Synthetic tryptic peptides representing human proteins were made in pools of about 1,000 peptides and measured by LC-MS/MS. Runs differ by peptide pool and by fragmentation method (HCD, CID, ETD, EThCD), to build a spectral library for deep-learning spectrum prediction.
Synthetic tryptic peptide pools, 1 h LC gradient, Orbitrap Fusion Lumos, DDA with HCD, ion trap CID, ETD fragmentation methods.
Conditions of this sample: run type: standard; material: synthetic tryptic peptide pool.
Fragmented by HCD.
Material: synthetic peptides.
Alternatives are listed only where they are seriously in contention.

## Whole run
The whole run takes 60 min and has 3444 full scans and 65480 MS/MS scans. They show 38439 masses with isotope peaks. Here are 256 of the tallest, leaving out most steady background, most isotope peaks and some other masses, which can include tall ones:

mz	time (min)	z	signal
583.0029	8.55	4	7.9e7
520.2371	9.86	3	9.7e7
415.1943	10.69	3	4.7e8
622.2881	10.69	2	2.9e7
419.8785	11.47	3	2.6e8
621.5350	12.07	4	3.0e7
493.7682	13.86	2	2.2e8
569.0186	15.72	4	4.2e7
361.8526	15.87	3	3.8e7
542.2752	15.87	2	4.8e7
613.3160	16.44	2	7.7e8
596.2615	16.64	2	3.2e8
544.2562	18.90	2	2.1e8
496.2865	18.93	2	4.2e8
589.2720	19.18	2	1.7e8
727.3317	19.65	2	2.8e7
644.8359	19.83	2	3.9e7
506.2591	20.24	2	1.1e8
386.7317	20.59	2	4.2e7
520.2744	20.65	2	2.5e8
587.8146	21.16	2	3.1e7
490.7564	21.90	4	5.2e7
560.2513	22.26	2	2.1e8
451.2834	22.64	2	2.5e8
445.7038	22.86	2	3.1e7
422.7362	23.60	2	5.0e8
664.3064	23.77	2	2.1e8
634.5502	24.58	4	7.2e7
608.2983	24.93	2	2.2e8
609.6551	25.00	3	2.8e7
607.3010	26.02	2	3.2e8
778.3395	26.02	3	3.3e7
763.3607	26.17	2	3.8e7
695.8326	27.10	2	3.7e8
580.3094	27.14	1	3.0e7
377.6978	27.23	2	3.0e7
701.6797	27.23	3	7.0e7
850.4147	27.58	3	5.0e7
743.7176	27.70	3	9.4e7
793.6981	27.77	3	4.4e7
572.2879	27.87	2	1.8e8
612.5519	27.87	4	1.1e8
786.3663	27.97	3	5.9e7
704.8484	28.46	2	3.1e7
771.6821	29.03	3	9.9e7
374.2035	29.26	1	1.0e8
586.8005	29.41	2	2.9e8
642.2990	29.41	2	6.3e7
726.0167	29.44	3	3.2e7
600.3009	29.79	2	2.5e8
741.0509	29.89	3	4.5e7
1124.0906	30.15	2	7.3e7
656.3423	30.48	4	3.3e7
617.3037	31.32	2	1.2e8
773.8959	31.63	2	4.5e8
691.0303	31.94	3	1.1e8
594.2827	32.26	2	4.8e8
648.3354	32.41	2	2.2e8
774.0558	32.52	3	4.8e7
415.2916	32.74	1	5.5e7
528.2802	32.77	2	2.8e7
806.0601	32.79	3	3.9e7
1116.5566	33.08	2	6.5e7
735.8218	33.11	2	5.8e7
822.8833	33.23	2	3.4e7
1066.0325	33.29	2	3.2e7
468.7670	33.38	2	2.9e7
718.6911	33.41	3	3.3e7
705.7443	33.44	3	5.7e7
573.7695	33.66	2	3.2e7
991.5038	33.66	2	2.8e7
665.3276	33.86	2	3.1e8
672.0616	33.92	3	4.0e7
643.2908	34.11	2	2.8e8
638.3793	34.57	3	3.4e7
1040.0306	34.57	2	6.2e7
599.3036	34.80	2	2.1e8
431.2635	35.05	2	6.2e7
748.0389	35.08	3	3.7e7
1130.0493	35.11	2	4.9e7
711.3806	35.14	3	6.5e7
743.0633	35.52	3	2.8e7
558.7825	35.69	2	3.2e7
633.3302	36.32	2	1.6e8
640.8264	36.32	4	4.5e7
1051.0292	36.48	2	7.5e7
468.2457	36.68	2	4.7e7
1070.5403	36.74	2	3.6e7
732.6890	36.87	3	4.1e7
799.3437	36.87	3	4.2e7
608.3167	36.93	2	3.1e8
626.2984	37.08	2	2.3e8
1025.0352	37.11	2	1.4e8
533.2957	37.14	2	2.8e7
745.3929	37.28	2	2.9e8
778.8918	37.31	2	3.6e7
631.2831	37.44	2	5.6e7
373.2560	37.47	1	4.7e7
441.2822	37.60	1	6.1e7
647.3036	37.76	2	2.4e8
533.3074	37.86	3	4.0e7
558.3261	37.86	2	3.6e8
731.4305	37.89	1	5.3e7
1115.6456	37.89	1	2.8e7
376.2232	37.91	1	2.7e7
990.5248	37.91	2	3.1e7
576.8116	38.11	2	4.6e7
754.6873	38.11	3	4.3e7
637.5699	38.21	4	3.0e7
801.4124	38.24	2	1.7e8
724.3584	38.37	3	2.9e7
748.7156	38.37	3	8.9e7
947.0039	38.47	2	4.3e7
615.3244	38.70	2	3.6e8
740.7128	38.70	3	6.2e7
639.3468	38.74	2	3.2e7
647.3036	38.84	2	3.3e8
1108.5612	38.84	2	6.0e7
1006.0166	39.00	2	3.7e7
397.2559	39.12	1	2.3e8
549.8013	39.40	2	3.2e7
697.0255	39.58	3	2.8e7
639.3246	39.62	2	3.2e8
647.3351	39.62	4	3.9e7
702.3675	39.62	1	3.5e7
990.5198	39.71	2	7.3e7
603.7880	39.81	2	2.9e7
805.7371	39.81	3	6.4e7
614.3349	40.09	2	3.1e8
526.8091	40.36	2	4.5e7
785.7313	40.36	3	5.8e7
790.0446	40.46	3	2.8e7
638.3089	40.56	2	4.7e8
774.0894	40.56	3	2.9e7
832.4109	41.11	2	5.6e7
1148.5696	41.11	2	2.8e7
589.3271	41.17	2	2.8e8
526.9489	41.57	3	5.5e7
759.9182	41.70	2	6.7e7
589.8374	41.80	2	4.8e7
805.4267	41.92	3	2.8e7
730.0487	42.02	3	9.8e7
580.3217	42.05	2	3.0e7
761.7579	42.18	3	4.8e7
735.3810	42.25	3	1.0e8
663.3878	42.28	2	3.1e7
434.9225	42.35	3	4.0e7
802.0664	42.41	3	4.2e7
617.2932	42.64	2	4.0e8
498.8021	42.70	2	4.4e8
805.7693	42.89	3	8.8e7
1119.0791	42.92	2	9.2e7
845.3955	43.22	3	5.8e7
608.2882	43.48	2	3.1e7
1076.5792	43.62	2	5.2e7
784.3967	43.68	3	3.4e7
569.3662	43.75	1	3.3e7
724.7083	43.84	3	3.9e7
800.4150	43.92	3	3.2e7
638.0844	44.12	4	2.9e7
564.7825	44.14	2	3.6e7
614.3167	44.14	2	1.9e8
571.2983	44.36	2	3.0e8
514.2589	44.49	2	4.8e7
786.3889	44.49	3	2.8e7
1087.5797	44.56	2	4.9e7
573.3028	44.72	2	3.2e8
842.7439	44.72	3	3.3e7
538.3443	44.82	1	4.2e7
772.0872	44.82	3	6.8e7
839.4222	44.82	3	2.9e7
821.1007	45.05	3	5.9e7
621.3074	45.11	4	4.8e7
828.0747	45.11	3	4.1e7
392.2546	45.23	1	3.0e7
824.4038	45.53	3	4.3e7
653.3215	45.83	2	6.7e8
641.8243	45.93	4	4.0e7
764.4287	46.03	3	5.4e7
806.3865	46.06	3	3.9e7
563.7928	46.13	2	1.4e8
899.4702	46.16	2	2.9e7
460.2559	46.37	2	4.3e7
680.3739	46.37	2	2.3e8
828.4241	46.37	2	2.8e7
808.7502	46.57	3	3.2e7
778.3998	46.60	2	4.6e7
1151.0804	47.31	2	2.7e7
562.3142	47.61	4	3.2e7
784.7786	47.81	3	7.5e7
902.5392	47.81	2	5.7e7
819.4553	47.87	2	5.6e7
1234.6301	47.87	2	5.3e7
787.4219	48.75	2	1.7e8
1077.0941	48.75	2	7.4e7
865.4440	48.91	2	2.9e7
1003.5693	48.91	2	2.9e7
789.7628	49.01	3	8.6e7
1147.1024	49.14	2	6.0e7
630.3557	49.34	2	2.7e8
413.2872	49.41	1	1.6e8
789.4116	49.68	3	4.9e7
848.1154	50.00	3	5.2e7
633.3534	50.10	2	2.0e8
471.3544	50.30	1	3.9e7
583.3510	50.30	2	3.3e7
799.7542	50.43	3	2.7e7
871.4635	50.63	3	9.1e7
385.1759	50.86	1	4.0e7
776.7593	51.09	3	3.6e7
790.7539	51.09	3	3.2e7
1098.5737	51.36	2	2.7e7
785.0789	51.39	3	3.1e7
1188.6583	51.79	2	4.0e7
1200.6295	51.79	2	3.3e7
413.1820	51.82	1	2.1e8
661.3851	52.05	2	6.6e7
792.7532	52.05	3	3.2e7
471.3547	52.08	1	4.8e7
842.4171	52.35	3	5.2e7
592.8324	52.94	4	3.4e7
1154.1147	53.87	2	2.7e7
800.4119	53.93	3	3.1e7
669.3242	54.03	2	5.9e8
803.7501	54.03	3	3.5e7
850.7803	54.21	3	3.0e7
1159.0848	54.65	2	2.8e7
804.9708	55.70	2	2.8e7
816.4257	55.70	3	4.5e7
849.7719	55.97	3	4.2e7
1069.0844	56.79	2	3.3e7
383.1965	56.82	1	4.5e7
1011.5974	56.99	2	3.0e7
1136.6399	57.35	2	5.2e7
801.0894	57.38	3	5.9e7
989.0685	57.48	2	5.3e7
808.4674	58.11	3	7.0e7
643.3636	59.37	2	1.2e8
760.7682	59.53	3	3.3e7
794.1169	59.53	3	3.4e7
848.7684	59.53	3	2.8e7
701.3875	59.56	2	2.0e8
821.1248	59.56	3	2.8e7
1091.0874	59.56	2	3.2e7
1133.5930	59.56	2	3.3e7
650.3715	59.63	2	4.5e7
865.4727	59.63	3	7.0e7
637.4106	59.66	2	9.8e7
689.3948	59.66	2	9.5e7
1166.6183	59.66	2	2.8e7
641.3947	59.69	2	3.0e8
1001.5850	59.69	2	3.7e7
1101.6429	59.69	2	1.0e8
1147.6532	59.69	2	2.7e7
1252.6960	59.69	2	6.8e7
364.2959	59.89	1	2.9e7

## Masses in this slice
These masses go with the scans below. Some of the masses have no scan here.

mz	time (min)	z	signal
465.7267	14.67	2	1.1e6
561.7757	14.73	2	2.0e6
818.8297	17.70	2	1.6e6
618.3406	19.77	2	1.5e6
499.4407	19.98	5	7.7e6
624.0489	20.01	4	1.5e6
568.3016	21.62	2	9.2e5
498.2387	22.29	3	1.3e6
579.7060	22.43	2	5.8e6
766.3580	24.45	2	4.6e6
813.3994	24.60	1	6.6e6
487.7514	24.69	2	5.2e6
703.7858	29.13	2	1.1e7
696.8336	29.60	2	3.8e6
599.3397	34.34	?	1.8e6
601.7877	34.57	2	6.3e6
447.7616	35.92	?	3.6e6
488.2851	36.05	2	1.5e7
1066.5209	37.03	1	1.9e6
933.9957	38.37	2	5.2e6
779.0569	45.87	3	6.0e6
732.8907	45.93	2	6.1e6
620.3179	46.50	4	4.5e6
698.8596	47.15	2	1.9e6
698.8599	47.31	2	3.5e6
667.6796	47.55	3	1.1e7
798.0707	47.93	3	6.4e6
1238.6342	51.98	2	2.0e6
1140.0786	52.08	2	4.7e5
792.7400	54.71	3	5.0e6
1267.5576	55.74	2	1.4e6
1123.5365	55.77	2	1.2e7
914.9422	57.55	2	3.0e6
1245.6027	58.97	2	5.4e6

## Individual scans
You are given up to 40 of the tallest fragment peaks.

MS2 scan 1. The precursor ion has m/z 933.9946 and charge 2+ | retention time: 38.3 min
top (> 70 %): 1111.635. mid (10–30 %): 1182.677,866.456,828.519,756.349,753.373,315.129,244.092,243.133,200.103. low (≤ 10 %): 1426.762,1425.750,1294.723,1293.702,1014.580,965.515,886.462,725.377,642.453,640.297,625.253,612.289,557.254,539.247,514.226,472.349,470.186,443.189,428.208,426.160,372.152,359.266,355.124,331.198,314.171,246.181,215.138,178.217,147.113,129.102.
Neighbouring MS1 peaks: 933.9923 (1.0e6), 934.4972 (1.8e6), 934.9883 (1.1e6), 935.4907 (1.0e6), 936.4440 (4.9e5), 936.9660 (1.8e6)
Proposed peptide: LEAQDQAPGEGEGLLIVK
Probability correct: 0.99
Interpreted peaks: {"147.113": "y1", "246.181": "y2", "359.266": "y3", "472.349": "y4", "642.453": "y6", "828.519": "y8", "1014.580": "y10", "1111.635": "y11", "1182.677": "y12", "1425.750": "y14", "243.133": "b2", "314.171": "b3", "557.254": "b5", "756.349": "b7", "129.102": "y1-H2O", "1293.702": "y13-NH3", "539.247": "b5-H2O", "215.138": "a2", "200.103": "int(AQ)", "244.092": "int(QD)", "315.129": "int(AQD)", "372.152": "int(QDQ)", "443.189": "int(AQDQ)", "470.186": "int(PGEGE)", "1294.723": "y13-NH3 M+1", "1426.762": "y14 M+1"}

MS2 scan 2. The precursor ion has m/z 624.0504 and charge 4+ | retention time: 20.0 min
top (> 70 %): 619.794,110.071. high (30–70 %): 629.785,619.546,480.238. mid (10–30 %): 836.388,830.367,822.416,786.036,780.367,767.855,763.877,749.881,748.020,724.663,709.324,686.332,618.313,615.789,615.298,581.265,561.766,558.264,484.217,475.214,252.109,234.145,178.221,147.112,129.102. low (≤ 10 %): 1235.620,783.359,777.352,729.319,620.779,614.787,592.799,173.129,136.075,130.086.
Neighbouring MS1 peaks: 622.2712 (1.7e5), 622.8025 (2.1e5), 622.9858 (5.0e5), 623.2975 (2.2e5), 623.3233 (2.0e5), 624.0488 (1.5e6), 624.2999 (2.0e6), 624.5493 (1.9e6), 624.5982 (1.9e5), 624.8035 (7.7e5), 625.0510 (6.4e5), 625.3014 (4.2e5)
Proposed peptide: HNTVEQLHYIPGHHTC[Carbamidomethyl]YTASK
Probability correct: 0.99
Interpreted peaks: {"147.112": "y1", "234.145": "y2", "729.319": "y6", "830.367": "y7", "484.217": "y8²⁺", "629.785": "y11²⁺", "686.332": "y12²⁺", "767.855": "y13²⁺", "836.388": "y14²⁺", "748.020": "y19³⁺", "786.036": "y20³⁺", "252.109": "b2", "581.265": "b5", "709.324": "b6", "822.416": "b7", "480.238": "b8²⁺", "561.766": "b9²⁺", "1235.620": "b10", "618.313": "b10²⁺", "763.877": "b13²⁺", "129.102": "y1-H2O", "130.086": "y1-NH3", "475.214": "y8-H2O²⁺", "620.779": "y11-H2O²⁺", "619.546": "precursor-H2O⁴⁺", "619.794": "precursor-NH3⁴⁺", "110.071": "immonium H", "136.075": "immonium Y"}

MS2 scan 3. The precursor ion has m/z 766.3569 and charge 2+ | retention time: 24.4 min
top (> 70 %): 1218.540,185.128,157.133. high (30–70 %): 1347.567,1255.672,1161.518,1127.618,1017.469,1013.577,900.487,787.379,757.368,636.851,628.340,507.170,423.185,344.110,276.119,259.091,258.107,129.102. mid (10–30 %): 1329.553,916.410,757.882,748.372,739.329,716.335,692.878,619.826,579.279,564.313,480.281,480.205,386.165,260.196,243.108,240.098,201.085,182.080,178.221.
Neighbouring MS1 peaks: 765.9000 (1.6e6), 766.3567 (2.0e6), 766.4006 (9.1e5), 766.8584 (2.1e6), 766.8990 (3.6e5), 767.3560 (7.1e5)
Proposed peptide: LAEGGSTEAHVGPGSY
Probability correct: 0.99
Interpreted peaks: {"182.080": "y1", "423.185": "y4", "480.205": "y5", "579.279": "y6", "716.335": "y7", "787.379": "y8", "916.410": "y9", "1017.469": "y10", "1161.518": "y12", "1218.540": "y13", "1347.567": "y14", "185.128": "b2", "1329.553": "y14-H2O", "157.133": "a2", "201.085": "int(AE)", "240.098": "int(AEG-H2O)", "258.107": "int(AEG)"}

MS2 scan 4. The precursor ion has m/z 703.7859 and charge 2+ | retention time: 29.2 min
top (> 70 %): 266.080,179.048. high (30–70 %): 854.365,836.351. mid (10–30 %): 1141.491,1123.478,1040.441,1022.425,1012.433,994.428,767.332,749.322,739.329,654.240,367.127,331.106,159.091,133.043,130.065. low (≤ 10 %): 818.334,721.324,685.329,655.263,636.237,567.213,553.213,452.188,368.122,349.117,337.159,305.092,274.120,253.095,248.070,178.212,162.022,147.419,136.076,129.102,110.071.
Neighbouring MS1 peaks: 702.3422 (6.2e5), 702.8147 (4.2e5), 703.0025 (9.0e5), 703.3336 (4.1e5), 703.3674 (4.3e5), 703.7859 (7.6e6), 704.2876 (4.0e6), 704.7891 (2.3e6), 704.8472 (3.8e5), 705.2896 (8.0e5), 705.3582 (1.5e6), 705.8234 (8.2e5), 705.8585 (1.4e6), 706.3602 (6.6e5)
Proposed peptide: AQHDDSLSWTSC[Carbamidomethyl]
Probability correct: 0.99
Interpreted peaks: {"179.048": "y1", "266.080": "y2", "367.127": "y3", "553.213": "y4", "337.159": "b3", "452.188": "b4", "567.213": "b5", "654.240": "b6", "767.332": "b7", "854.365": "b8", "1040.441": "b9", "1141.491": "b10", "248.070": "y2-H2O", "349.117": "y3-H2O", "636.237": "b6-H2O", "749.322": "b7-H2O", "836.351": "b8-H2O", "1022.425": "b9-H2O", "1123.478": "b10-H2O", "739.329": "a7", "1012.433": "a9", "253.095": "int(HD)", "274.120": "int(SW)", "368.122": "int(HDD)", "110.071": "immonium H", "133.043": "immonium C(cam)", "159.091": "immonium W"}

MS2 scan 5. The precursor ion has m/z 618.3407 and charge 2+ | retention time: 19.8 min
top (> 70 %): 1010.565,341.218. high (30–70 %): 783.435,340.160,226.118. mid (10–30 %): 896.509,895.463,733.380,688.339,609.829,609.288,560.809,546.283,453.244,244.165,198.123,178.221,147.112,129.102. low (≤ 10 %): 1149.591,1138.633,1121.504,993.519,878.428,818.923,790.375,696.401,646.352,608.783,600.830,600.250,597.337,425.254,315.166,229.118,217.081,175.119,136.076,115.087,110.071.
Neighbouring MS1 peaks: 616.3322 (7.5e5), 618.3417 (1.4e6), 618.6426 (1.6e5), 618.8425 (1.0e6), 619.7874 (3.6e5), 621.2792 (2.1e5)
Proposed peptide: PQNLSVQQPPK
Probability correct: 0.99
Interpreted peaks: {"147.112": "y1", "244.165": "y2", "341.218": "y3", "597.337": "y5", "696.401": "y6", "783.435": "y7", "896.509": "y8", "1010.565": "y9", "1138.633": "y10", "226.118": "b2", "340.160": "b3", "453.244": "b4", "895.463": "b8", "129.102": "y1-H2O", "560.809": "y10-H2O²⁺", "878.428": "b8-NH3", "198.123": "a2", "425.254": "a4", "609.829": "precursor-NH3²⁺", "315.166": "int(NLS)"}

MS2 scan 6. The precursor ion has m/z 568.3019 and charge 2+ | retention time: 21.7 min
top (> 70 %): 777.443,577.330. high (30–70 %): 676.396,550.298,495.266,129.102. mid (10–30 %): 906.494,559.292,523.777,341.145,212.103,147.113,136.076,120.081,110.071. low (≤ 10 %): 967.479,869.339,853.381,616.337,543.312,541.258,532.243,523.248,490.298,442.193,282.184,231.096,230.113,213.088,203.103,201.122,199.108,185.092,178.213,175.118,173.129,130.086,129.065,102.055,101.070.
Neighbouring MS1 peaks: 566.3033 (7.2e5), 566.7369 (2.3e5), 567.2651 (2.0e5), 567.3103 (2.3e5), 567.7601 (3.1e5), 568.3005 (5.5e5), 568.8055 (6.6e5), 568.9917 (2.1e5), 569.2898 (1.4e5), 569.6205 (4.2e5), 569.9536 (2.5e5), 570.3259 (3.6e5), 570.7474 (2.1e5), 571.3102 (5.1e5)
Proposed peptide: AGTETVSTTLR
Probability correct: 0.99
Interpreted peaks: {"175.118": "y1", "490.298": "y4", "577.330": "y5", "676.396": "y6", "777.443": "y7", "906.494": "y8", "129.065": "b2", "230.113": "b3", "495.266": "y9-H2O²⁺", "523.777": "y10-H2O²⁺", "212.103": "b3-H2O", "341.145": "b4-H2O", "442.193": "b5-H2O", "541.258": "b6-H2O", "101.070": "a2", "173.129": "int(TV-CO)", "185.092": "int(TT-H2O)", "201.122": "int(TV)", "203.103": "int(TT)", "213.088": "int(TE-H2O)", "231.096": "int(TE)", "102.055": "immonium E"}

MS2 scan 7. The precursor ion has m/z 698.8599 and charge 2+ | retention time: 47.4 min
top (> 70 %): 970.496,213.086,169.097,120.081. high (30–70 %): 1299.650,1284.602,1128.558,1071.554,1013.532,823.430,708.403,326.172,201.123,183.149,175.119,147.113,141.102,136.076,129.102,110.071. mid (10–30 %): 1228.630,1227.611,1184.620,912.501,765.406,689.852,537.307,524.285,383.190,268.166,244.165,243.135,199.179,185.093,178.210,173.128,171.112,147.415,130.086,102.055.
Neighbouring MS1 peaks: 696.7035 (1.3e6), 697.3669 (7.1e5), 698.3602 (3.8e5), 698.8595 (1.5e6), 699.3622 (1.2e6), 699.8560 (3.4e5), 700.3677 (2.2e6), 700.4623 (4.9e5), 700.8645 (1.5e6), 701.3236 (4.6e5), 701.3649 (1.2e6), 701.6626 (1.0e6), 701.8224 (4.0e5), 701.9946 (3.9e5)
Proposed peptide: PDLTFDAITTFR
Probability correct: 0.99
Interpreted peaks: {"175.119": "y1", "524.285": "y4", "708.403": "y6", "823.430": "y7", "970.496": "y8", "1071.554": "y9", "1184.620": "y10", "1299.650": "y11", "213.086": "b2", "326.172": "b3", "185.093": "a2", "689.852": "precursor-H2O²⁺", "120.081": "immonium F"}

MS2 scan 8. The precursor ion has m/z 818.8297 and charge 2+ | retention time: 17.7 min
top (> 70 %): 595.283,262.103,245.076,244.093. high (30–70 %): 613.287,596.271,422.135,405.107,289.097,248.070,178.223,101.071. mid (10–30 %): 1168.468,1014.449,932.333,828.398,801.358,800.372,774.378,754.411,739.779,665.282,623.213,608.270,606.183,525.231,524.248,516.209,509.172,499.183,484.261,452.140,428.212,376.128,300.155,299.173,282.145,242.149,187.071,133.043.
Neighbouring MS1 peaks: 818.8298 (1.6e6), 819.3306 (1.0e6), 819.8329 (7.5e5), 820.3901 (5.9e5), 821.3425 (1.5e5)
Proposed peptide: EGLQNASQDANSC[Carbamidomethyl]QD
Probability correct: 0.99
Interpreted peaks: {"262.103": "y2", "422.135": "y3", "509.172": "y4", "623.213": "y5", "187.071": "b2", "300.155": "b3", "428.212": "b4", "613.287": "b6", "828.398": "b8", "1014.449": "b10", "244.093": "y2-H2O", "245.076": "y2-NH3", "405.107": "y3-NH3", "606.183": "y5-NH3", "282.145": "b3-H2O", "524.248": "b5-H2O", "525.231": "b5-NH3", "595.283": "b6-H2O", "596.271": "b6-NH3", "242.149": "int(LQ)", "248.070": "int(SC[Carbamidomethyl])", "289.097": "int(C[Carbamidomethyl]Q)", "299.173": "int(GLQ)", "376.128": "int(SC[Carbamidomethyl]Q)", "101.071": "immonium Q", "133.043": "immonium C(cam)"}

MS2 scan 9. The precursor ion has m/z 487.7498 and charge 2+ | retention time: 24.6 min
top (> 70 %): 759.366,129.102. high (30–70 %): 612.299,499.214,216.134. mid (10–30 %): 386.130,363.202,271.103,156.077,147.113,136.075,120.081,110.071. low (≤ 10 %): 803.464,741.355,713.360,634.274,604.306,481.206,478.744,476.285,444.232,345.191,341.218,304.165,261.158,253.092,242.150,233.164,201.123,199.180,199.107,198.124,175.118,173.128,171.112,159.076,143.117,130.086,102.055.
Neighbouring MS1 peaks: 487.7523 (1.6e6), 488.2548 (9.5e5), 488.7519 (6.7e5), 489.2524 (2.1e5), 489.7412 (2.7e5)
Proposed peptide: SKFIIDDH
Probability correct: 0.99
Interpreted peaks: {"156.077": "y1", "271.103": "y2", "386.130": "y3", "499.214": "y4", "612.299": "y5", "759.366": "y6", "444.232": "y7²⁺", "216.134": "b2", "363.202": "b3", "476.285": "b4", "253.092": "y2-H2O", "481.206": "y4-H2O", "741.355": "y6-H2O", "198.124": "b2-H2O", "199.107": "b2-NH3", "345.191": "b3-H2O", "478.744": "precursor-H2O²⁺", "233.164": "int(FI-CO)", "261.158": "int(FI)", "110.071": "immonium H", "120.081": "immonium F"}

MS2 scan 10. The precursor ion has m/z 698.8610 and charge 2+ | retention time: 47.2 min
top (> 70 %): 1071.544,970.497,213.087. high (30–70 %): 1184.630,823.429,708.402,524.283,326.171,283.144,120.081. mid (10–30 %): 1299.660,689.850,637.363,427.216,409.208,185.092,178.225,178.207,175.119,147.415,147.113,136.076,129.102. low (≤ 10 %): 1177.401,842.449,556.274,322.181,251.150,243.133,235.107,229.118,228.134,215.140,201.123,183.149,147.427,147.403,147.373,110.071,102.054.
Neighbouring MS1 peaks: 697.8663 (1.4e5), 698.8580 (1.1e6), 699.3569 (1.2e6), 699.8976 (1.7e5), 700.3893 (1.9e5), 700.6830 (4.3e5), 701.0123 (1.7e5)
The same precursor as scan 7 and at about the same time. Shared peaks include scan 7's y1, y4, y6, y7, y8, y9, y10 and y11.
Proposed peptide: PDLTFDAITTFR
Probability correct: 0.99
Interpreted peaks: {"175.119": "y1", "524.283": "y4", "637.363": "y5", "708.402": "y6", "823.429": "y7", "970.497": "y8", "1071.544": "y9", "1184.630": "y10", "1299.660": "y11", "213.087": "b2", "326.171": "b3", "427.216": "b4", "409.208": "b4-H2O", "556.274": "b5-H2O", "185.092": "a2", "689.850": "precursor-H2O²⁺", "201.123": "int(DL-CO)", "215.140": "int(LT)", "229.118": "int(DL)", "120.081": "immonium F"}

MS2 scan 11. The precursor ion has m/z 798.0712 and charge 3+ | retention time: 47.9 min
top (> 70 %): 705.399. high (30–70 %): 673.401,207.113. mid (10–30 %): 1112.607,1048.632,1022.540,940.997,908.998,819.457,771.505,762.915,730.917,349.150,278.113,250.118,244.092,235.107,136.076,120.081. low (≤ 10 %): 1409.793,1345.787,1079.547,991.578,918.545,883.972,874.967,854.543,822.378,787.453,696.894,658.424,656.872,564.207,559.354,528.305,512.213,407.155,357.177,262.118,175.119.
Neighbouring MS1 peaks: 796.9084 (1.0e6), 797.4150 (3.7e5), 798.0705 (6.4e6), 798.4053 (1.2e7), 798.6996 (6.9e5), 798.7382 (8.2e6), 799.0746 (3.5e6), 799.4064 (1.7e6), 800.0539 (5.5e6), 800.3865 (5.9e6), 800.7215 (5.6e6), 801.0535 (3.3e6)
Proposed peptide: SFNYNEIDPSLGHM[Oxidation]IVTLVAR
Probability correct: 0.99
Interpreted peaks: {"175.119": "y1", "559.354": "y5", "658.424": "y6", "771.505": "y7", "918.545": "y8", "528.305": "y9²⁺", "1112.607": "y10", "656.872": "y12²⁺", "1409.793": "y13", "705.399": "y13²⁺", "762.915": "y14²⁺", "819.457": "y15²⁺", "883.972": "y16²⁺", "940.997": "y17²⁺", "1022.540": "y18²⁺", "1079.547": "y19²⁺", "235.107": "b2", "349.150": "b3", "512.213": "b4", "854.543": "y8-CH4SO", "1048.632": "y10-CH4SO", "1345.787": "y13-CH4SO", "673.401": "y13-CH4SO²⁺", "696.894": "y13-NH3²⁺", "730.917": "y14-CH4SO²⁺", "787.453": "y15-CH4SO²⁺", "874.967": "y16-H2O²⁺", "908.998": "y17-CH4SO²⁺", "207.113": "a2", "244.092": "int(NE)", "250.118": "int(NY-CO)", "262.118": "int(FN)", "278.113": "int(NY)", "357.177": "int(NEI)", "407.155": "int(YNE)", "120.081": "immonium F", "136.076": "immonium Y"}

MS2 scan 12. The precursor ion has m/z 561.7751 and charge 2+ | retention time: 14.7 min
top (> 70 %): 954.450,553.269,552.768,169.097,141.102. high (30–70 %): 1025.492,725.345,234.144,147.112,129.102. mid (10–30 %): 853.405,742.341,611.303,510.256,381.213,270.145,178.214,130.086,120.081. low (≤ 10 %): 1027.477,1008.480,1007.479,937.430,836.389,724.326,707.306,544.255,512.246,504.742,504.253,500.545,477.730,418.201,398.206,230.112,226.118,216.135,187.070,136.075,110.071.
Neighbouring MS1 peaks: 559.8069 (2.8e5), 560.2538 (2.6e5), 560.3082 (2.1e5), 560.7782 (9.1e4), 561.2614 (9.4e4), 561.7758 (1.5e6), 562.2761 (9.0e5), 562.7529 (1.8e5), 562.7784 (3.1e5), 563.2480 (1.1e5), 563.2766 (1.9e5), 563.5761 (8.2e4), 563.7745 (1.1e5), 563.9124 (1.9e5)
Proposed peptide: PATQNTEFSK
Probability correct: 0.99
Interpreted peaks: {"147.112": "y1", "234.144": "y2", "381.213": "y3", "510.256": "y4", "611.303": "y5", "725.345": "y6", "853.405": "y7", "954.450": "y8", "477.730": "y8²⁺", "1025.492": "y9", "169.097": "b2", "270.145": "b3", "398.206": "b4", "512.246": "b5", "742.341": "b7", "129.102": "y1-H2O", "130.086": "y1-NH3", "216.135": "y2-H2O", "418.201": "y7-H2O²⁺", "937.430": "y8-NH3", "1007.479": "y9-H2O", "724.326": "b7-H2O", "141.102": "a2", "552.768": "precursor-H2O²⁺", "230.112": "int(TQ)", "120.081": "immonium F", "553.269": "precursor-H2O²⁺ M+1"}

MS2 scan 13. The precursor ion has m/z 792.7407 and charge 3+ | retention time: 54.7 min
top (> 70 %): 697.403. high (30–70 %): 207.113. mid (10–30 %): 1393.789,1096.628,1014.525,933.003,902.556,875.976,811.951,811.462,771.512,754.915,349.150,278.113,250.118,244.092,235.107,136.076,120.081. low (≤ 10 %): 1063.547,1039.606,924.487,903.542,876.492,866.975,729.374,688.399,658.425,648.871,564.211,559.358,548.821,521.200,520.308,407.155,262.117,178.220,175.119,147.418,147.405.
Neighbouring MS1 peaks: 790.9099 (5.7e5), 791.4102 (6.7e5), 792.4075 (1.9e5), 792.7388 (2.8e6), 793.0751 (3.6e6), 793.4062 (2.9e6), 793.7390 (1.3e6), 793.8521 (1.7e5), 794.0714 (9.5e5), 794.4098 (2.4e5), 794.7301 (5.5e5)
Against scan 11, this peptide measures about 15.99 Da lighter. Shared peaks include that scan's b2, b3, y1, y5, y6 and y7. Shifted by that mass, divided by the ion's charge: scan 11's y8 to 902.556, y9²⁺ to 520.308, y10 to 1096.628, y12²⁺ to 648.871, y13 to 1393.789.
Proposed peptide: SFNYNEIDPSLGHMIVTLVAR
Probability correct: 0.99
Interpreted peaks: {"175.119": "y1", "559.358": "y5", "658.425": "y6", "771.512": "y7", "902.556": "y8", "1039.606": "y9", "520.308": "y9²⁺", "1096.628": "y10", "548.821": "y10²⁺", "648.871": "y12²⁺", "1393.789": "y13", "697.403": "y13²⁺", "754.915": "y14²⁺", "811.462": "y15²⁺", "875.976": "y16²⁺", "933.003": "y17²⁺", "1014.525": "y18²⁺", "235.107": "b2", "349.150": "b3", "688.399": "y13-H2O²⁺", "866.975": "y16-H2O²⁺", "924.487": "y17-NH3²⁺", "207.113": "a2", "244.092": "int(NE)", "250.118": "int(NY-CO)", "262.117": "int(FN)", "278.113": "int(NY)", "407.155": "int(YNE)", "521.200": "int(NYNE)", "120.081": "immonium F", "136.076": "immonium Y", "811.951": "y15²⁺ M+1", "876.492": "y16²⁺ M+1"}

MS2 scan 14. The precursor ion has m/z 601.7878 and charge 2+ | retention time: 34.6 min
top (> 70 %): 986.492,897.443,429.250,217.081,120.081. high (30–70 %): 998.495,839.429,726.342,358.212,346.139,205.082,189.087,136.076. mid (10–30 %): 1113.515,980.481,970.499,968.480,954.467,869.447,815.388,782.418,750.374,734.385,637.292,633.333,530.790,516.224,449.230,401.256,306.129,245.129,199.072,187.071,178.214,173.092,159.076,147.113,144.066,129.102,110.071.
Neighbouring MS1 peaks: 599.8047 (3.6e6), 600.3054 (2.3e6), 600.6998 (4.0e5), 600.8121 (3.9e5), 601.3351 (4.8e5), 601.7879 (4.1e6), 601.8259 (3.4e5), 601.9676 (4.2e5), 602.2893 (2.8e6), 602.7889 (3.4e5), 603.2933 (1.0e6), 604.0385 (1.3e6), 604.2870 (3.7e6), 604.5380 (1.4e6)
Proposed peptide: DTFLRTYTDA
Probability correct: 0.99
Interpreted peaks: {"205.082": "y2", "306.129": "y3", "726.342": "y6", "839.429": "y7", "986.492": "y8", "217.081": "b2", "633.333": "b5", "734.385": "b6", "897.443": "b7", "449.230": "b7²⁺", "998.495": "b8", "1113.515": "b9", "187.071": "y2-H2O", "968.480": "y8-H2O", "199.072": "b2-H2O", "346.139": "b3-H2O", "980.481": "b8-H2O", "189.087": "a2", "869.447": "a7", "970.499": "a8", "120.081": "immonium F", "136.076": "immonium Y"}

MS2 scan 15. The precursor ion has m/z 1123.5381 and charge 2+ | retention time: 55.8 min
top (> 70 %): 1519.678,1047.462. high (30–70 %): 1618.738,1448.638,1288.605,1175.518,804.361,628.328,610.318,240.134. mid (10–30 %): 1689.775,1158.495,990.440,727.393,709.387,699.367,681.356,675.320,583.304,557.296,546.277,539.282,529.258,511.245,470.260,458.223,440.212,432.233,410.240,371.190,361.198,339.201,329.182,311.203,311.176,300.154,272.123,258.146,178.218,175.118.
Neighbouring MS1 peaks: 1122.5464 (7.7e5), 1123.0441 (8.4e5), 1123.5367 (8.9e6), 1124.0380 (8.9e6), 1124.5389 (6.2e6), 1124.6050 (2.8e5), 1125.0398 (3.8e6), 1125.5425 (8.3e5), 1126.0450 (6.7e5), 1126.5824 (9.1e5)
Proposed peptide: VGTVAEAVAC[Carbamidomethyl]IQGWEENAWR
Probability correct: 0.99
Interpreted peaks: {"175.118": "y1", "361.198": "y2", "432.233": "y3", "546.277": "y4", "675.320": "y5", "804.361": "y6", "990.440": "y7", "1047.462": "y8", "1175.518": "y9", "1288.605": "y10", "1448.638": "y11", "1519.678": "y12", "1618.738": "y13", "1689.775": "y14", "258.146": "b3", "557.296": "b6", "628.328": "b7", "727.393": "b8", "1158.495": "y9-NH3", "240.134": "b3-H2O", "339.201": "b4-H2O", "410.240": "b5-H2O", "539.282": "b6-H2O", "610.318": "b7-H2O", "709.387": "b8-H2O", "272.123": "int(AEA)", "300.154": "int(VAE)", "329.182": "int(GTVA)", "371.190": "int(VAEA)"}

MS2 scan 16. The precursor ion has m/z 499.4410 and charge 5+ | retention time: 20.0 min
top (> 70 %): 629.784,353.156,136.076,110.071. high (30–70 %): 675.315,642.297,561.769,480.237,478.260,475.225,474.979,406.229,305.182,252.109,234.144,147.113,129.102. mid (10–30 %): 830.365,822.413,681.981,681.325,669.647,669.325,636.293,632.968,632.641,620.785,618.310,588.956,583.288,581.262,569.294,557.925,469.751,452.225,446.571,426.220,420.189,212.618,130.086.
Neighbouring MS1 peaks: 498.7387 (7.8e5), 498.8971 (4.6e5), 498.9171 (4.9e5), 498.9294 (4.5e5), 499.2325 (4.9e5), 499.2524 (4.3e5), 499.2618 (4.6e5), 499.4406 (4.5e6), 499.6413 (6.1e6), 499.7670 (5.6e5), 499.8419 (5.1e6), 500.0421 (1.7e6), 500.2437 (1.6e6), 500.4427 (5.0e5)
Same neutral mass as scan 2, at another charge and at about the same time. The peaks in common include that scan's b7, b8²⁺, b9²⁺, b10²⁺, y1, y2, y7 and y11²⁺.
Proposed peptide: HNTVEQLHYIPGHHTC[Carbamidomethyl]YTASK
Probability correct: 0.99
Interpreted peaks: {"147.113": "y1", "234.144": "y2", "305.182": "y3", "406.229": "y4", "569.294": "y5", "830.365": "y7", "629.784": "y11²⁺", "420.189": "y11³⁺", "557.925": "y14³⁺", "681.325": "y17³⁺", "252.109": "b2", "353.156": "b3", "452.225": "b4", "581.262": "b5", "822.413": "b7", "480.237": "b8²⁺", "561.769": "b9²⁺", "618.310": "b10²⁺", "588.956": "b15³⁺", "642.297": "b16³⁺", "129.102": "y1-H2O", "130.086": "y1-NH3", "620.785": "y11-H2O²⁺", "110.071": "immonium H", "136.076": "immonium Y"}

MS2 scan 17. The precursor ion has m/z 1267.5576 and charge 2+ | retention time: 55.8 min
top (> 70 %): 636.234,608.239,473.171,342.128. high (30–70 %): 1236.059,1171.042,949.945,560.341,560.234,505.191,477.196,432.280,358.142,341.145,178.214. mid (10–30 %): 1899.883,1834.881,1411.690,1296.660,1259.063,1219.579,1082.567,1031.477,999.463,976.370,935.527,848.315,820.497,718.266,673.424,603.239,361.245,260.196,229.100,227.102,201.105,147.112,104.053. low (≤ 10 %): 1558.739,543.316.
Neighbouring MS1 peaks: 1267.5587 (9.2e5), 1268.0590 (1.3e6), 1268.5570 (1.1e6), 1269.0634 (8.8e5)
Proposed peptide: MPEDYPDQFDDVM[Oxidation]DFIQATIK
Probability correct: 0.99
Interpreted peaks: {"147.112": "y1", "260.196": "y2", "361.245": "y3", "432.280": "y4", "560.341": "y5", "673.424": "y6", "820.497": "y7", "935.527": "y8", "1082.567": "y9", "1296.660": "y11", "1411.690": "y12", "1558.739": "y13", "949.945": "y16²⁺", "1031.477": "y17²⁺", "229.100": "b2", "358.142": "b3", "473.171": "b4", "636.234": "b5", "848.315": "b7", "976.370": "b8", "543.316": "y5-NH3", "1834.881": "y16-CH4SO", "201.105": "a2", "608.239": "a5", "1259.063": "precursor-NH3²⁺", "227.102": "int(PE)", "341.145": "int(PDQ)", "342.128": "int(PED)", "477.196": "int(FDDV)", "505.191": "int(PEDY)", "603.239": "int(PDQFD)", "718.266": "int(PDQFDD)", "104.053": "immonium M"}

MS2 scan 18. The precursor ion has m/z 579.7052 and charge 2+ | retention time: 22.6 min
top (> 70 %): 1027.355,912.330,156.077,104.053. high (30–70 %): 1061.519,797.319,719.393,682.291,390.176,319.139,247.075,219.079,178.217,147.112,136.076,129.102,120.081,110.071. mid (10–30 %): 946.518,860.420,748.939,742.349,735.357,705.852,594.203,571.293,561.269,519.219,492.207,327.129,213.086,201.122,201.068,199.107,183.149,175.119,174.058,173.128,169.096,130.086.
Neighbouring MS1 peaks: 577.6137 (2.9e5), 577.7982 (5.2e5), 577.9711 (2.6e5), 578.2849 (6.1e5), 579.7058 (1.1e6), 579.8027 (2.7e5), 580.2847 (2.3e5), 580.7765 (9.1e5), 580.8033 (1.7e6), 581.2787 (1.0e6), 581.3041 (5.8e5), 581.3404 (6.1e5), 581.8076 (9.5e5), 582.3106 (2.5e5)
Proposed peptide: MDDDYEAYH
Probability correct: 0.99
Interpreted peaks: {"156.077": "y1", "319.139": "y2", "390.176": "y3", "519.219": "y4", "682.291": "y5", "797.319": "y6", "912.330": "y7", "1027.355": "y8", "247.075": "b2", "219.079": "a2", "104.053": "immonium M", "110.071": "immonium H", "136.076": "immonium Y"}

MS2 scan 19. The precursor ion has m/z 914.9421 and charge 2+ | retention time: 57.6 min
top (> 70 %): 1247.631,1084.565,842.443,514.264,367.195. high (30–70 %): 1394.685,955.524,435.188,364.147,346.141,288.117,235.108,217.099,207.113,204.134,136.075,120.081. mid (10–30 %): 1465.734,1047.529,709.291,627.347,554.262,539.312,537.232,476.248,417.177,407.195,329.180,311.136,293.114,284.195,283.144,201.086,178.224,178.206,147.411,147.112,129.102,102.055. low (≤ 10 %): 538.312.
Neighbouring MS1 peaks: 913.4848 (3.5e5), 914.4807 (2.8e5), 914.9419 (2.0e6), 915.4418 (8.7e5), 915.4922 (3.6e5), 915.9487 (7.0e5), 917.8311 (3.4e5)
Proposed peptide: FSEAFYEISQIFYGK
Probability correct: 0.99
Interpreted peaks: {"147.112": "y1", "204.134": "y2", "367.195": "y3", "514.264": "y4", "627.347": "y5", "842.443": "y7", "955.524": "y8", "1084.565": "y9", "1247.631": "y10", "1394.685": "y11", "1465.734": "y12", "235.108": "b2", "364.147": "b3", "435.188": "b4", "129.102": "y1-H2O", "217.099": "b2-H2O", "346.141": "b3-H2O", "417.177": "b4-H2O", "207.113": "a2", "407.195": "a4", "201.086": "int(EA)", "283.144": "int(FY-CO)", "288.117": "int(SEA)", "293.114": "int(YE)", "311.136": "int(FY)", "329.180": "int(ISQ)", "476.248": "int(SQIF)", "102.055": "immonium E", "120.081": "immonium F", "136.075": "immonium Y"}

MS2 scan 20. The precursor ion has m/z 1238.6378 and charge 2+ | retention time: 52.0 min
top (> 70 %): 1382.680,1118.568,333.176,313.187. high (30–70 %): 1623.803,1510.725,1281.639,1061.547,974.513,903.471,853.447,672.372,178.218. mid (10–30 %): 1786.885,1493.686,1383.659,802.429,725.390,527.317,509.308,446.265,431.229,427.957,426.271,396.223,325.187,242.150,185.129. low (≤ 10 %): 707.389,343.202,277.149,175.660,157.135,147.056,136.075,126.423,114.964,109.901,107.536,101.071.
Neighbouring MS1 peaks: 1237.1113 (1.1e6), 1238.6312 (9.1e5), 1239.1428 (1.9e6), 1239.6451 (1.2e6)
Proposed peptide: AIQITYYLQTYGSATQDLIGEK
Probability correct: 0.99
Interpreted peaks: {"333.176": "y3", "446.265": "y4", "802.429": "y7", "903.471": "y8", "974.513": "y9", "1061.547": "y10", "1118.568": "y11", "1281.639": "y12", "1382.680": "y13", "1510.725": "y14", "1623.803": "y15", "1786.885": "y16", "185.129": "b2", "313.187": "b3", "426.271": "b4", "527.317": "b5", "853.447": "b7", "509.308": "b5-H2O", "672.372": "b6-H2O", "157.135": "a2", "242.150": "int(IQ)", "325.187": "int(QIT-H2O)", "343.202": "int(QIT)", "101.071": "immonium Q", "136.075": "immonium Y"}

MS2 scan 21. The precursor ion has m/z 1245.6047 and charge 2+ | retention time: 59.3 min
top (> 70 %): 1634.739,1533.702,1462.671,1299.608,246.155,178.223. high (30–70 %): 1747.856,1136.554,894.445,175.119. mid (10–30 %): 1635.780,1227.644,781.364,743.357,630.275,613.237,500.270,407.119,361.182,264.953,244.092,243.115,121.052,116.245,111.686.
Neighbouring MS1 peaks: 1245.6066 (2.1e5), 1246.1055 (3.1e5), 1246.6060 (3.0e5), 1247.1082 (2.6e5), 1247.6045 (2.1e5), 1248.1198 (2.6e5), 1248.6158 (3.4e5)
Proposed peptide: NESGLELLTAYYNQLC[Carbamidomethyl]FLDAR
Probability correct: 0.99
Interpreted peaks: {"175.119": "y1", "246.155": "y2", "361.182": "y3", "781.364": "y6", "894.445": "y7", "1136.554": "y9", "1299.608": "y10", "1462.671": "y11", "1533.702": "y12", "1634.739": "y13", "1747.856": "y14", "244.092": "b2", "630.275": "b6", "743.357": "b7", "613.237": "b6-NH3"}

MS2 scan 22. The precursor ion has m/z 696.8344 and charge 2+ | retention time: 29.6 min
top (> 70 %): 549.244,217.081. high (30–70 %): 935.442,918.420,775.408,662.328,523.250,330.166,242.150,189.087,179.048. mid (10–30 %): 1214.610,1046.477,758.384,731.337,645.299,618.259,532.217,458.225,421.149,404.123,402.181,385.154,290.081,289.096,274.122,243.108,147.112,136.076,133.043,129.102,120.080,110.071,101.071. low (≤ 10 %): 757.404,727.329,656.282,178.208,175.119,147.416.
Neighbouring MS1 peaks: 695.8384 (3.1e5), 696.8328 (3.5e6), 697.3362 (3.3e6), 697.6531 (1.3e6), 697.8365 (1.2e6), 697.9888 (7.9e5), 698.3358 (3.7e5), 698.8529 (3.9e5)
Proposed peptide: SEIQC[Carbamidomethyl]IIKNQC[Carbamidomethyl]
Probability correct: 0.99
Interpreted peaks: {"179.048": "y1", "421.149": "y3", "549.244": "y4", "662.328": "y5", "775.408": "y6", "935.442": "y7", "217.081": "b2", "330.166": "b3", "458.225": "b4", "618.259": "b5", "731.337": "b6", "1214.610": "b10", "289.096": "y2-H2O", "290.081": "y2-NH3", "404.123": "y3-NH3", "532.217": "y4-NH3", "645.299": "y5-NH3", "758.384": "y6-NH3", "918.420": "y7-NH3", "1046.477": "y8-NH3", "189.087": "a2", "242.150": "int(IQ)", "243.108": "int(NQ)", "274.122": "int(C[Carbamidomethyl]I)", "402.181": "int(IQC[Carbamidomethyl])", "101.071": "immonium Q", "133.043": "immonium C(cam)"}

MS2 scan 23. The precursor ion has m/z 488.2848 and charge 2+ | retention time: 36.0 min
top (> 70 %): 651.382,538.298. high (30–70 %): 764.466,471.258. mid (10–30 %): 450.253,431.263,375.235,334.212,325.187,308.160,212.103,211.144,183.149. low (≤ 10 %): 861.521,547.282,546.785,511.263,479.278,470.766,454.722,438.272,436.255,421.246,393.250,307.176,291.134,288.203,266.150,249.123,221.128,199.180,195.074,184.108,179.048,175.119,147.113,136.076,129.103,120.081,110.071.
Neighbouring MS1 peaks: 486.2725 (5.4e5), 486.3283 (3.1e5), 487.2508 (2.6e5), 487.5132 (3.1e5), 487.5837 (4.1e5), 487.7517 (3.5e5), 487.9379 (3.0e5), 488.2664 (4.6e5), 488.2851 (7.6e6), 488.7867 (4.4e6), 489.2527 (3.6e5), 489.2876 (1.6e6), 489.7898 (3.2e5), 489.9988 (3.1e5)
Proposed peptide: NPLIYSLR
Probability correct: 0.50
Other contenders: NPIIYSLR (prob. 0.20); NPILYSLR (prob. 0.10); NPLLYSLR (prob. 0.10)
Interpreted peaks for the first candidate: {"175.119": "y1", "288.203": "y2", "375.235": "y3", "538.298": "y4", "651.382": "y5", "764.466": "y6", "861.521": "y7", "431.263": "y7²⁺", "212.103": "b2", "325.187": "b3", "438.272": "b4", "195.074": "b2-NH3", "307.176": "b3-H2O", "308.160": "b3-NH3", "421.246": "b4-NH3", "184.108": "a2", "479.278": "precursor-H2O²⁺", "183.149": "int(PL-CO)", "211.144": "int(PL)", "136.076": "immonium Y"}

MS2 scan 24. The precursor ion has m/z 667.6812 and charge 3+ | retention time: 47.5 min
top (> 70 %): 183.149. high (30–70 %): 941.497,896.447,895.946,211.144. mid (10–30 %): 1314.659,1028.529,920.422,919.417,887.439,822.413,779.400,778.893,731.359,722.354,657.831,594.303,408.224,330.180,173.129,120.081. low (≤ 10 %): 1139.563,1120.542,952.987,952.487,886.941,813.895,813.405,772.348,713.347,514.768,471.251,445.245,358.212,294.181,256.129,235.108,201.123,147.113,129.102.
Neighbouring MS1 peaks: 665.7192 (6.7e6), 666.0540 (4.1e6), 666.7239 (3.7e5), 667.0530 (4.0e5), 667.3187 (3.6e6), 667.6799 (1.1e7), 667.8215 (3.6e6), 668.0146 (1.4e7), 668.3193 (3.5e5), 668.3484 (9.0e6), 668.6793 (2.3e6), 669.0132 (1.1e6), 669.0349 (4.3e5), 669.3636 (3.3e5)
Proposed peptide: PIFSLEGTQSPLHWNFK
Probability correct: 0.99
Interpreted peaks: {"147.113": "y1", "294.181": "y2", "408.224": "y3", "594.303": "y4", "731.359": "y5", "941.497": "y7", "471.251": "y7²⁺", "1028.529": "y8", "514.768": "y8²⁺", "1314.659": "y11", "657.831": "y11²⁺", "722.354": "y12²⁺", "778.893": "y13²⁺", "822.413": "y14²⁺", "895.946": "y15²⁺", "952.487": "y16²⁺", "211.144": "b2", "358.212": "b3", "445.245": "b4", "129.102": "y1-H2O", "713.347": "y12-H2O²⁺", "813.405": "y14-H2O²⁺", "813.895": "y14-NH3²⁺", "886.941": "y15-H2O²⁺", "887.439": "y15-NH3²⁺", "1139.563": "b11-H2O", "183.149": "a2", "173.129": "int(SL-CO)", "201.123": "int(SL)", "235.108": "int(FS)", "120.081": "immonium F", "779.400": "y13²⁺ M+1", "896.447": "y15²⁺ M+1", "952.987": "y16²⁺ M+1"}

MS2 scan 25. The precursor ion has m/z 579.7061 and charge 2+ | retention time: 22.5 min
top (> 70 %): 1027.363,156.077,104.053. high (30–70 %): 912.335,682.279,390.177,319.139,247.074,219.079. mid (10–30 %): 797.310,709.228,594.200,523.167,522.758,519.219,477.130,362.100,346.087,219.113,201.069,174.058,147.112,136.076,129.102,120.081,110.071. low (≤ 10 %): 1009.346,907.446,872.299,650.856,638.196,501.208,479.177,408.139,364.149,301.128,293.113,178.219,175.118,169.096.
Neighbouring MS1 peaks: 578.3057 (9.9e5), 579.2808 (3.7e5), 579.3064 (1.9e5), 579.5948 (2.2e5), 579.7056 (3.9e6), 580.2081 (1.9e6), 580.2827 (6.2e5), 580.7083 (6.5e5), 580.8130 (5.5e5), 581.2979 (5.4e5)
The same precursor as scan 18 and at about the same time. Shared peaks include scan 18's y1, y2, y3, y4, y5, y6, y7 and y8.
Proposed peptide: MDDDYEAYH
Probability correct: 0.99
Interpreted peaks: {"156.077": "y1", "319.139": "y2", "390.177": "y3", "519.219": "y4", "682.279": "y5", "797.310": "y6", "912.335": "y7", "1027.363": "y8", "247.074": "b2", "362.100": "b3", "477.130": "b4", "301.128": "y2-H2O", "501.208": "y4-H2O", "1009.346": "y8-H2O", "219.079": "a2", "293.113": "int(YE)", "346.087": "int(DDD)", "364.149": "int(YEA)", "408.139": "int(DYE)", "479.177": "int(DYEA)", "523.167": "int(DDYE)", "104.053": "immonium M", "110.071": "immonium H", "136.076": "immonium Y"}

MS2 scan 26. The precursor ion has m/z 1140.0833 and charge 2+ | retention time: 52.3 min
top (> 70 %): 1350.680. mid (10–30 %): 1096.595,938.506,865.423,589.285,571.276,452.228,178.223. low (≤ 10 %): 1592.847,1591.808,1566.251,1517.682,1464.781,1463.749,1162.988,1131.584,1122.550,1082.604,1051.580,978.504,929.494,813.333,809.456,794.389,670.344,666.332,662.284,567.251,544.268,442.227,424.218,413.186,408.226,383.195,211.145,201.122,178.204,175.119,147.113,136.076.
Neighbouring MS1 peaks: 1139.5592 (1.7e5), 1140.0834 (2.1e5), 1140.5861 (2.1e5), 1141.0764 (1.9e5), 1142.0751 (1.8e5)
Proposed peptide: SLTSAEVQLPQFLAQVDNYR
Probability correct: 0.99
Interpreted peaks: {"175.119": "y1", "452.228": "y3", "567.251": "y4", "666.332": "y5", "794.389": "y6", "865.423": "y7", "978.504": "y8", "1350.680": "y11", "1463.749": "y12", "1591.808": "y13", "1096.595": "y19²⁺", "201.122": "b2", "589.285": "b6", "929.494": "b9", "442.227": "b5-H2O", "571.276": "b6-H2O", "670.344": "b7-H2O", "1131.584": "precursor-NH3²⁺", "211.145": "int(LP)", "136.076": "immonium Y"}

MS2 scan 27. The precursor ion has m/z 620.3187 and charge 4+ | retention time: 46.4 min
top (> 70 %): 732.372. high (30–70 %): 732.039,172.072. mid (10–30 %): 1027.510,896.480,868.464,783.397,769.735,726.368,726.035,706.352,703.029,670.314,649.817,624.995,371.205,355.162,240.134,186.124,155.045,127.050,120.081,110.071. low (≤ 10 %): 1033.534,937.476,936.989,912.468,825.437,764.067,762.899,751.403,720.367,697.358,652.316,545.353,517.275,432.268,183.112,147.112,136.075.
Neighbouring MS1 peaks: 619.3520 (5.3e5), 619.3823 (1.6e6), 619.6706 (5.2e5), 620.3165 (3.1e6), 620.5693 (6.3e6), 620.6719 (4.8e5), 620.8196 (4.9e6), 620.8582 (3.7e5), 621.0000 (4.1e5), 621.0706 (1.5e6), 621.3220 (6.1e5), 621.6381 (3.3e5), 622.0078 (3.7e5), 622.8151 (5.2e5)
Proposed peptide: GNISSFHSFLQNLHLLPSDSHK
Probability correct: 0.99
Interpreted peaks: {"147.112": "y1", "371.205": "y3", "670.314": "y6", "783.397": "y7", "896.480": "y8", "1033.534": "y9", "517.275": "y9²⁺", "751.403": "y13²⁺", "868.464": "y15²⁺", "936.989": "y16²⁺", "624.995": "y16³⁺", "703.029": "y18³⁺", "732.039": "y19³⁺", "769.735": "y20³⁺", "172.072": "b2", "732.372": "b20³⁺", "155.045": "b2-NH3", "355.162": "b4-NH3", "110.071": "immonium H", "120.081": "immonium F", "937.476": "y16²⁺ M+1"}

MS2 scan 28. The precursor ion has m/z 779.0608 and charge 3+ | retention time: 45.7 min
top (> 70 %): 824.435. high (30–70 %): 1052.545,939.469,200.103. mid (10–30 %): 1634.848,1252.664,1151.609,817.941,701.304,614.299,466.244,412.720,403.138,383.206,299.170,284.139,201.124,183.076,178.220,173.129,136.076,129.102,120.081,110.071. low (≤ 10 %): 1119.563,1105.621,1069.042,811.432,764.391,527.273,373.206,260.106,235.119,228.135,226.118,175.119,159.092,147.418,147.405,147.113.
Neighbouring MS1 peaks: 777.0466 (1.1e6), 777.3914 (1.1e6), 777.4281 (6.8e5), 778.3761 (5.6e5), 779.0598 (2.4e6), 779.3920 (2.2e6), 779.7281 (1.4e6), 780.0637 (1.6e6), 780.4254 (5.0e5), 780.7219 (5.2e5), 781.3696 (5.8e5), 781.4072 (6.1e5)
Proposed peptide: AQVC[Carbamidomethyl]GGQPWVTVLDPLSGHTGR
Probability correct: 0.99
Interpreted peaks: {"175.119": "y1", "527.273": "y5", "614.299": "y6", "824.435": "y8", "412.720": "y8²⁺", "939.469": "y9", "1052.545": "y10", "1151.609": "y11", "1252.664": "y12", "1634.848": "y15", "817.941": "y15²⁺", "200.103": "b2", "299.170": "b3", "701.304": "b7", "183.076": "b2-NH3", "173.129": "int(VT-CO)", "201.124": "int(VT)", "226.118": "int(QP)", "228.135": "int(QV)", "260.106": "int(VC[Carbamidomethyl])", "284.139": "int(PW)", "383.206": "int(PWV)", "403.138": "int(C[Carbamidomethyl]GGQ)", "110.071": "immonium H", "159.092": "immonium W"}

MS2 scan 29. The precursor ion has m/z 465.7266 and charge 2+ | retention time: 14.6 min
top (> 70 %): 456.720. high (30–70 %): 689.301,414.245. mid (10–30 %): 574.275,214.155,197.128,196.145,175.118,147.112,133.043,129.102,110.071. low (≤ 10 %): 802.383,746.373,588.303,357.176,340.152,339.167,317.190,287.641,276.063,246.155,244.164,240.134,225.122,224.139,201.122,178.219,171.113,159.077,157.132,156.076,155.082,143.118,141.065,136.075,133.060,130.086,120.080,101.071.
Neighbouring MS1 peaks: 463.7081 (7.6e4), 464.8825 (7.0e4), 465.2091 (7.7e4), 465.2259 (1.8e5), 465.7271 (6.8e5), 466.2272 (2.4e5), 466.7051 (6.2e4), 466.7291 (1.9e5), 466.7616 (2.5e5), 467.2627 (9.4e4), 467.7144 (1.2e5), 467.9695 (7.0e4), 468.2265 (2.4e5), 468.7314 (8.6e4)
Proposed peptide: QLDC[Carbamidomethyl]PAAR
Probability correct: 0.99
Interpreted peaks: {"175.118": "y1", "246.155": "y2", "317.190": "y3", "414.245": "y4", "574.275": "y5", "287.641": "y5²⁺", "689.301": "y6", "802.383": "y7", "357.176": "b3", "224.139": "b2-H2O", "225.122": "b2-NH3", "339.167": "b3-H2O", "340.152": "b3-NH3", "101.071": "a1", "214.155": "a2", "456.720": "precursor-H2O²⁺", "240.134": "int(PAA)", "276.063": "int(DC[Carbamidomethyl])", "133.043": "immonium C(cam)"}

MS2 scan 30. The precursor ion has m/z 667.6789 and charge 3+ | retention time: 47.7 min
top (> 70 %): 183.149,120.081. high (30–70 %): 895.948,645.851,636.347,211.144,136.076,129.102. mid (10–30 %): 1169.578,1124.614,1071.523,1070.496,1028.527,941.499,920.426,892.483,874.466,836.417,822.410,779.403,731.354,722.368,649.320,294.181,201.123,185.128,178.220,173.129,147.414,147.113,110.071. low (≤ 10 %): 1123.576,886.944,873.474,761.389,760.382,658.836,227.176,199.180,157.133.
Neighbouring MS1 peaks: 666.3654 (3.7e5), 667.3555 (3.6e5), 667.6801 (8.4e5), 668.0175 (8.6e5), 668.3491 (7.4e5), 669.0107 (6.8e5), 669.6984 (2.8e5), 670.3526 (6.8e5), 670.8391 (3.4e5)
The same precursor as scan 24 and at about the same time. Shared peaks include that scan's b2, y1, y2, y5, y7, y8, y14²⁺ and y15²⁺.
Proposed peptide: PIFSLEGTQSPLHWNFK
Probability correct: 0.99
Interpreted peaks: {"147.113": "y1", "294.181": "y2", "731.354": "y5", "941.499": "y7", "1028.527": "y8", "822.410": "y14²⁺", "895.948": "y15²⁺", "211.144": "b2", "129.102": "y1-H2O", "649.320": "y11-NH3²⁺", "886.944": "y15-H2O²⁺", "183.149": "a2", "173.129": "int(SL-CO)", "201.123": "int(SL)", "110.071": "immonium H", "120.081": "immonium F"}

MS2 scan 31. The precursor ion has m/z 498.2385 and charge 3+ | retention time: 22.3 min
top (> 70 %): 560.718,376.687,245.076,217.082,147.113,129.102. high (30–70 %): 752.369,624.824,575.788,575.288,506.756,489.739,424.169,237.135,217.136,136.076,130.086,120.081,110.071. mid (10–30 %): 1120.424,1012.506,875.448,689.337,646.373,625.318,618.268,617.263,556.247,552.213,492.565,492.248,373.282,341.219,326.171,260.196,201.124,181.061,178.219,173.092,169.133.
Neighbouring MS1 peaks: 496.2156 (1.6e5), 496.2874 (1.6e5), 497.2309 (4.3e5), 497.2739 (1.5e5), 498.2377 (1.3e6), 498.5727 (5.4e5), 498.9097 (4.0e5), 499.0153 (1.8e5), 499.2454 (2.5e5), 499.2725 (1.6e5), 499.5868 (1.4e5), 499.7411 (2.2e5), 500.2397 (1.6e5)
Proposed peptide: DEVHHNDASDLLK
Probability correct: 0.99
Interpreted peaks: {"147.113": "y1", "260.196": "y2", "373.282": "y3", "646.373": "y6", "875.448": "y8", "1012.506": "y9", "506.756": "y9²⁺", "575.288": "y10²⁺", "624.824": "y11²⁺", "689.337": "y12²⁺", "245.076": "b2", "618.268": "b5", "424.169": "b7²⁺", "1120.424": "b10", "560.718": "b10²⁺", "617.263": "b11²⁺", "129.102": "y1-H2O", "130.086": "y1-NH3", "552.213": "b10-NH3²⁺", "217.082": "a2", "492.565": "precursor-NH3³⁺", "237.135": "int(VH)", "110.071": "immonium H", "575.788": "y10²⁺ M+1", "625.318": "y11²⁺ M+1"}

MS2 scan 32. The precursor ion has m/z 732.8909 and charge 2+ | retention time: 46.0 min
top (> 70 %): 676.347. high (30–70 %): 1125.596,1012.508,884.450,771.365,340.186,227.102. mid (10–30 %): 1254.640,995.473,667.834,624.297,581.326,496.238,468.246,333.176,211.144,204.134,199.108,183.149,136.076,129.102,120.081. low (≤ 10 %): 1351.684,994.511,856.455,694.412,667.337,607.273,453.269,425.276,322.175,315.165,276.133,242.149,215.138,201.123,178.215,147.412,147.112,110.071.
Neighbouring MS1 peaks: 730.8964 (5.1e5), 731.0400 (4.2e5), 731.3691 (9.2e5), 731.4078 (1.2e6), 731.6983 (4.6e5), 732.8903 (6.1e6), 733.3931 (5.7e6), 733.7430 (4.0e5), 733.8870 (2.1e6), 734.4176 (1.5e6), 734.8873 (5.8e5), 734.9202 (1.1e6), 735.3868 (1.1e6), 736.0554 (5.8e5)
Proposed peptide: LPELQLFQYEGK
Probability correct: 0.99
Interpreted peaks: {"147.112": "y1", "204.134": "y2", "333.176": "y3", "496.238": "y4", "624.297": "y5", "771.365": "y6", "884.450": "y7", "1012.508": "y8", "1125.596": "y9", "1254.640": "y10", "1351.684": "y11", "676.347": "y11²⁺", "211.144": "b2", "340.186": "b3", "453.269": "b4", "581.326": "b5", "694.412": "b6", "129.102": "y1-H2O", "315.165": "y3-H2O", "607.273": "y5-NH3", "995.473": "y8-NH3", "667.337": "y11-H2O²⁺", "667.834": "y11-NH3²⁺", "322.175": "b3-H2O", "183.149": "a2", "425.276": "a4", "199.108": "int(PE-CO)", "227.102": "int(PE)", "242.149": "int(LQ)", "276.133": "int(FQ)", "468.246": "int(PELQ)", "120.081": "immonium F", "136.076": "immonium Y"}

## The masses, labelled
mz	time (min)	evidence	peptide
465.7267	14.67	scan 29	QLDC[Carbamidomethyl]PAAR
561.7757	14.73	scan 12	PATQNTEFSK
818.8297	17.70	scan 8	EGLQNASQDANSC[Carbamidomethyl]QD
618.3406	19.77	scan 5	PQNLSVQQPPK
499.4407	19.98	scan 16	HNTVEQLHYIPGHHTC[Carbamidomethyl]YTASK
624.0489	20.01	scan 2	HNTVEQLHYIPGHHTC[Carbamidomethyl]YTASK
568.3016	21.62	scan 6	AGTETVSTTLR
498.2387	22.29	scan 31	DEVHHNDASDLLK
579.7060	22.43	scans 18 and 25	MDDDYEAYH
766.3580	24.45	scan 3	LAEGGSTEAHVGPGSY
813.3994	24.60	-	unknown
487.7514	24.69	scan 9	SKFIIDDH
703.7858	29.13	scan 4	AQHDDSLSWTSC[Carbamidomethyl]
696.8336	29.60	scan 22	SEIQC[Carbamidomethyl]IIKNQC[Carbamidomethyl]
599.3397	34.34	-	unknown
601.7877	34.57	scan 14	DTFLRTYTDA
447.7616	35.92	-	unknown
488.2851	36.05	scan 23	NPLIYSLR (I or L uncertain)
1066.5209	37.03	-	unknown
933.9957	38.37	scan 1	LEAQDQAPGEGEGLLIVK
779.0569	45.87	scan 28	AQVC[Carbamidomethyl]GGQPWVTVLDPLSGHTGR
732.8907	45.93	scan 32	LPELQLFQYEGK
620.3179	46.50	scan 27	GNISSFHSFLQNLHLLPSDSHK
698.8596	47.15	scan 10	PDLTFDAITTFR
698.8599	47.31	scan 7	PDLTFDAITTFR
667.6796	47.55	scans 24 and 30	PIFSLEGTQSPLHWNFK
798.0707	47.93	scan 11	SFNYNEIDPSLGHM[Oxidation]IVTLVAR
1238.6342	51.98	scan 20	AIQITYYLQTYGSATQDLIGEK
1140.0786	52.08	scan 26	SLTSAEVQLPQFLAQVDNYR
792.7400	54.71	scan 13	SFNYNEIDPSLGHMIVTLVAR
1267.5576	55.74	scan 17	MPEDYPDQFDDVM[Oxidation]DFIQATIK
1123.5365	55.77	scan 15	VGTVAEAVAC[Carbamidomethyl]IQGWEENAWR
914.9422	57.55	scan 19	FSEAFYEISQIFYGK
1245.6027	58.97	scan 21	NESGLELLTAYYNQLC[Carbamidomethyl]FLDAR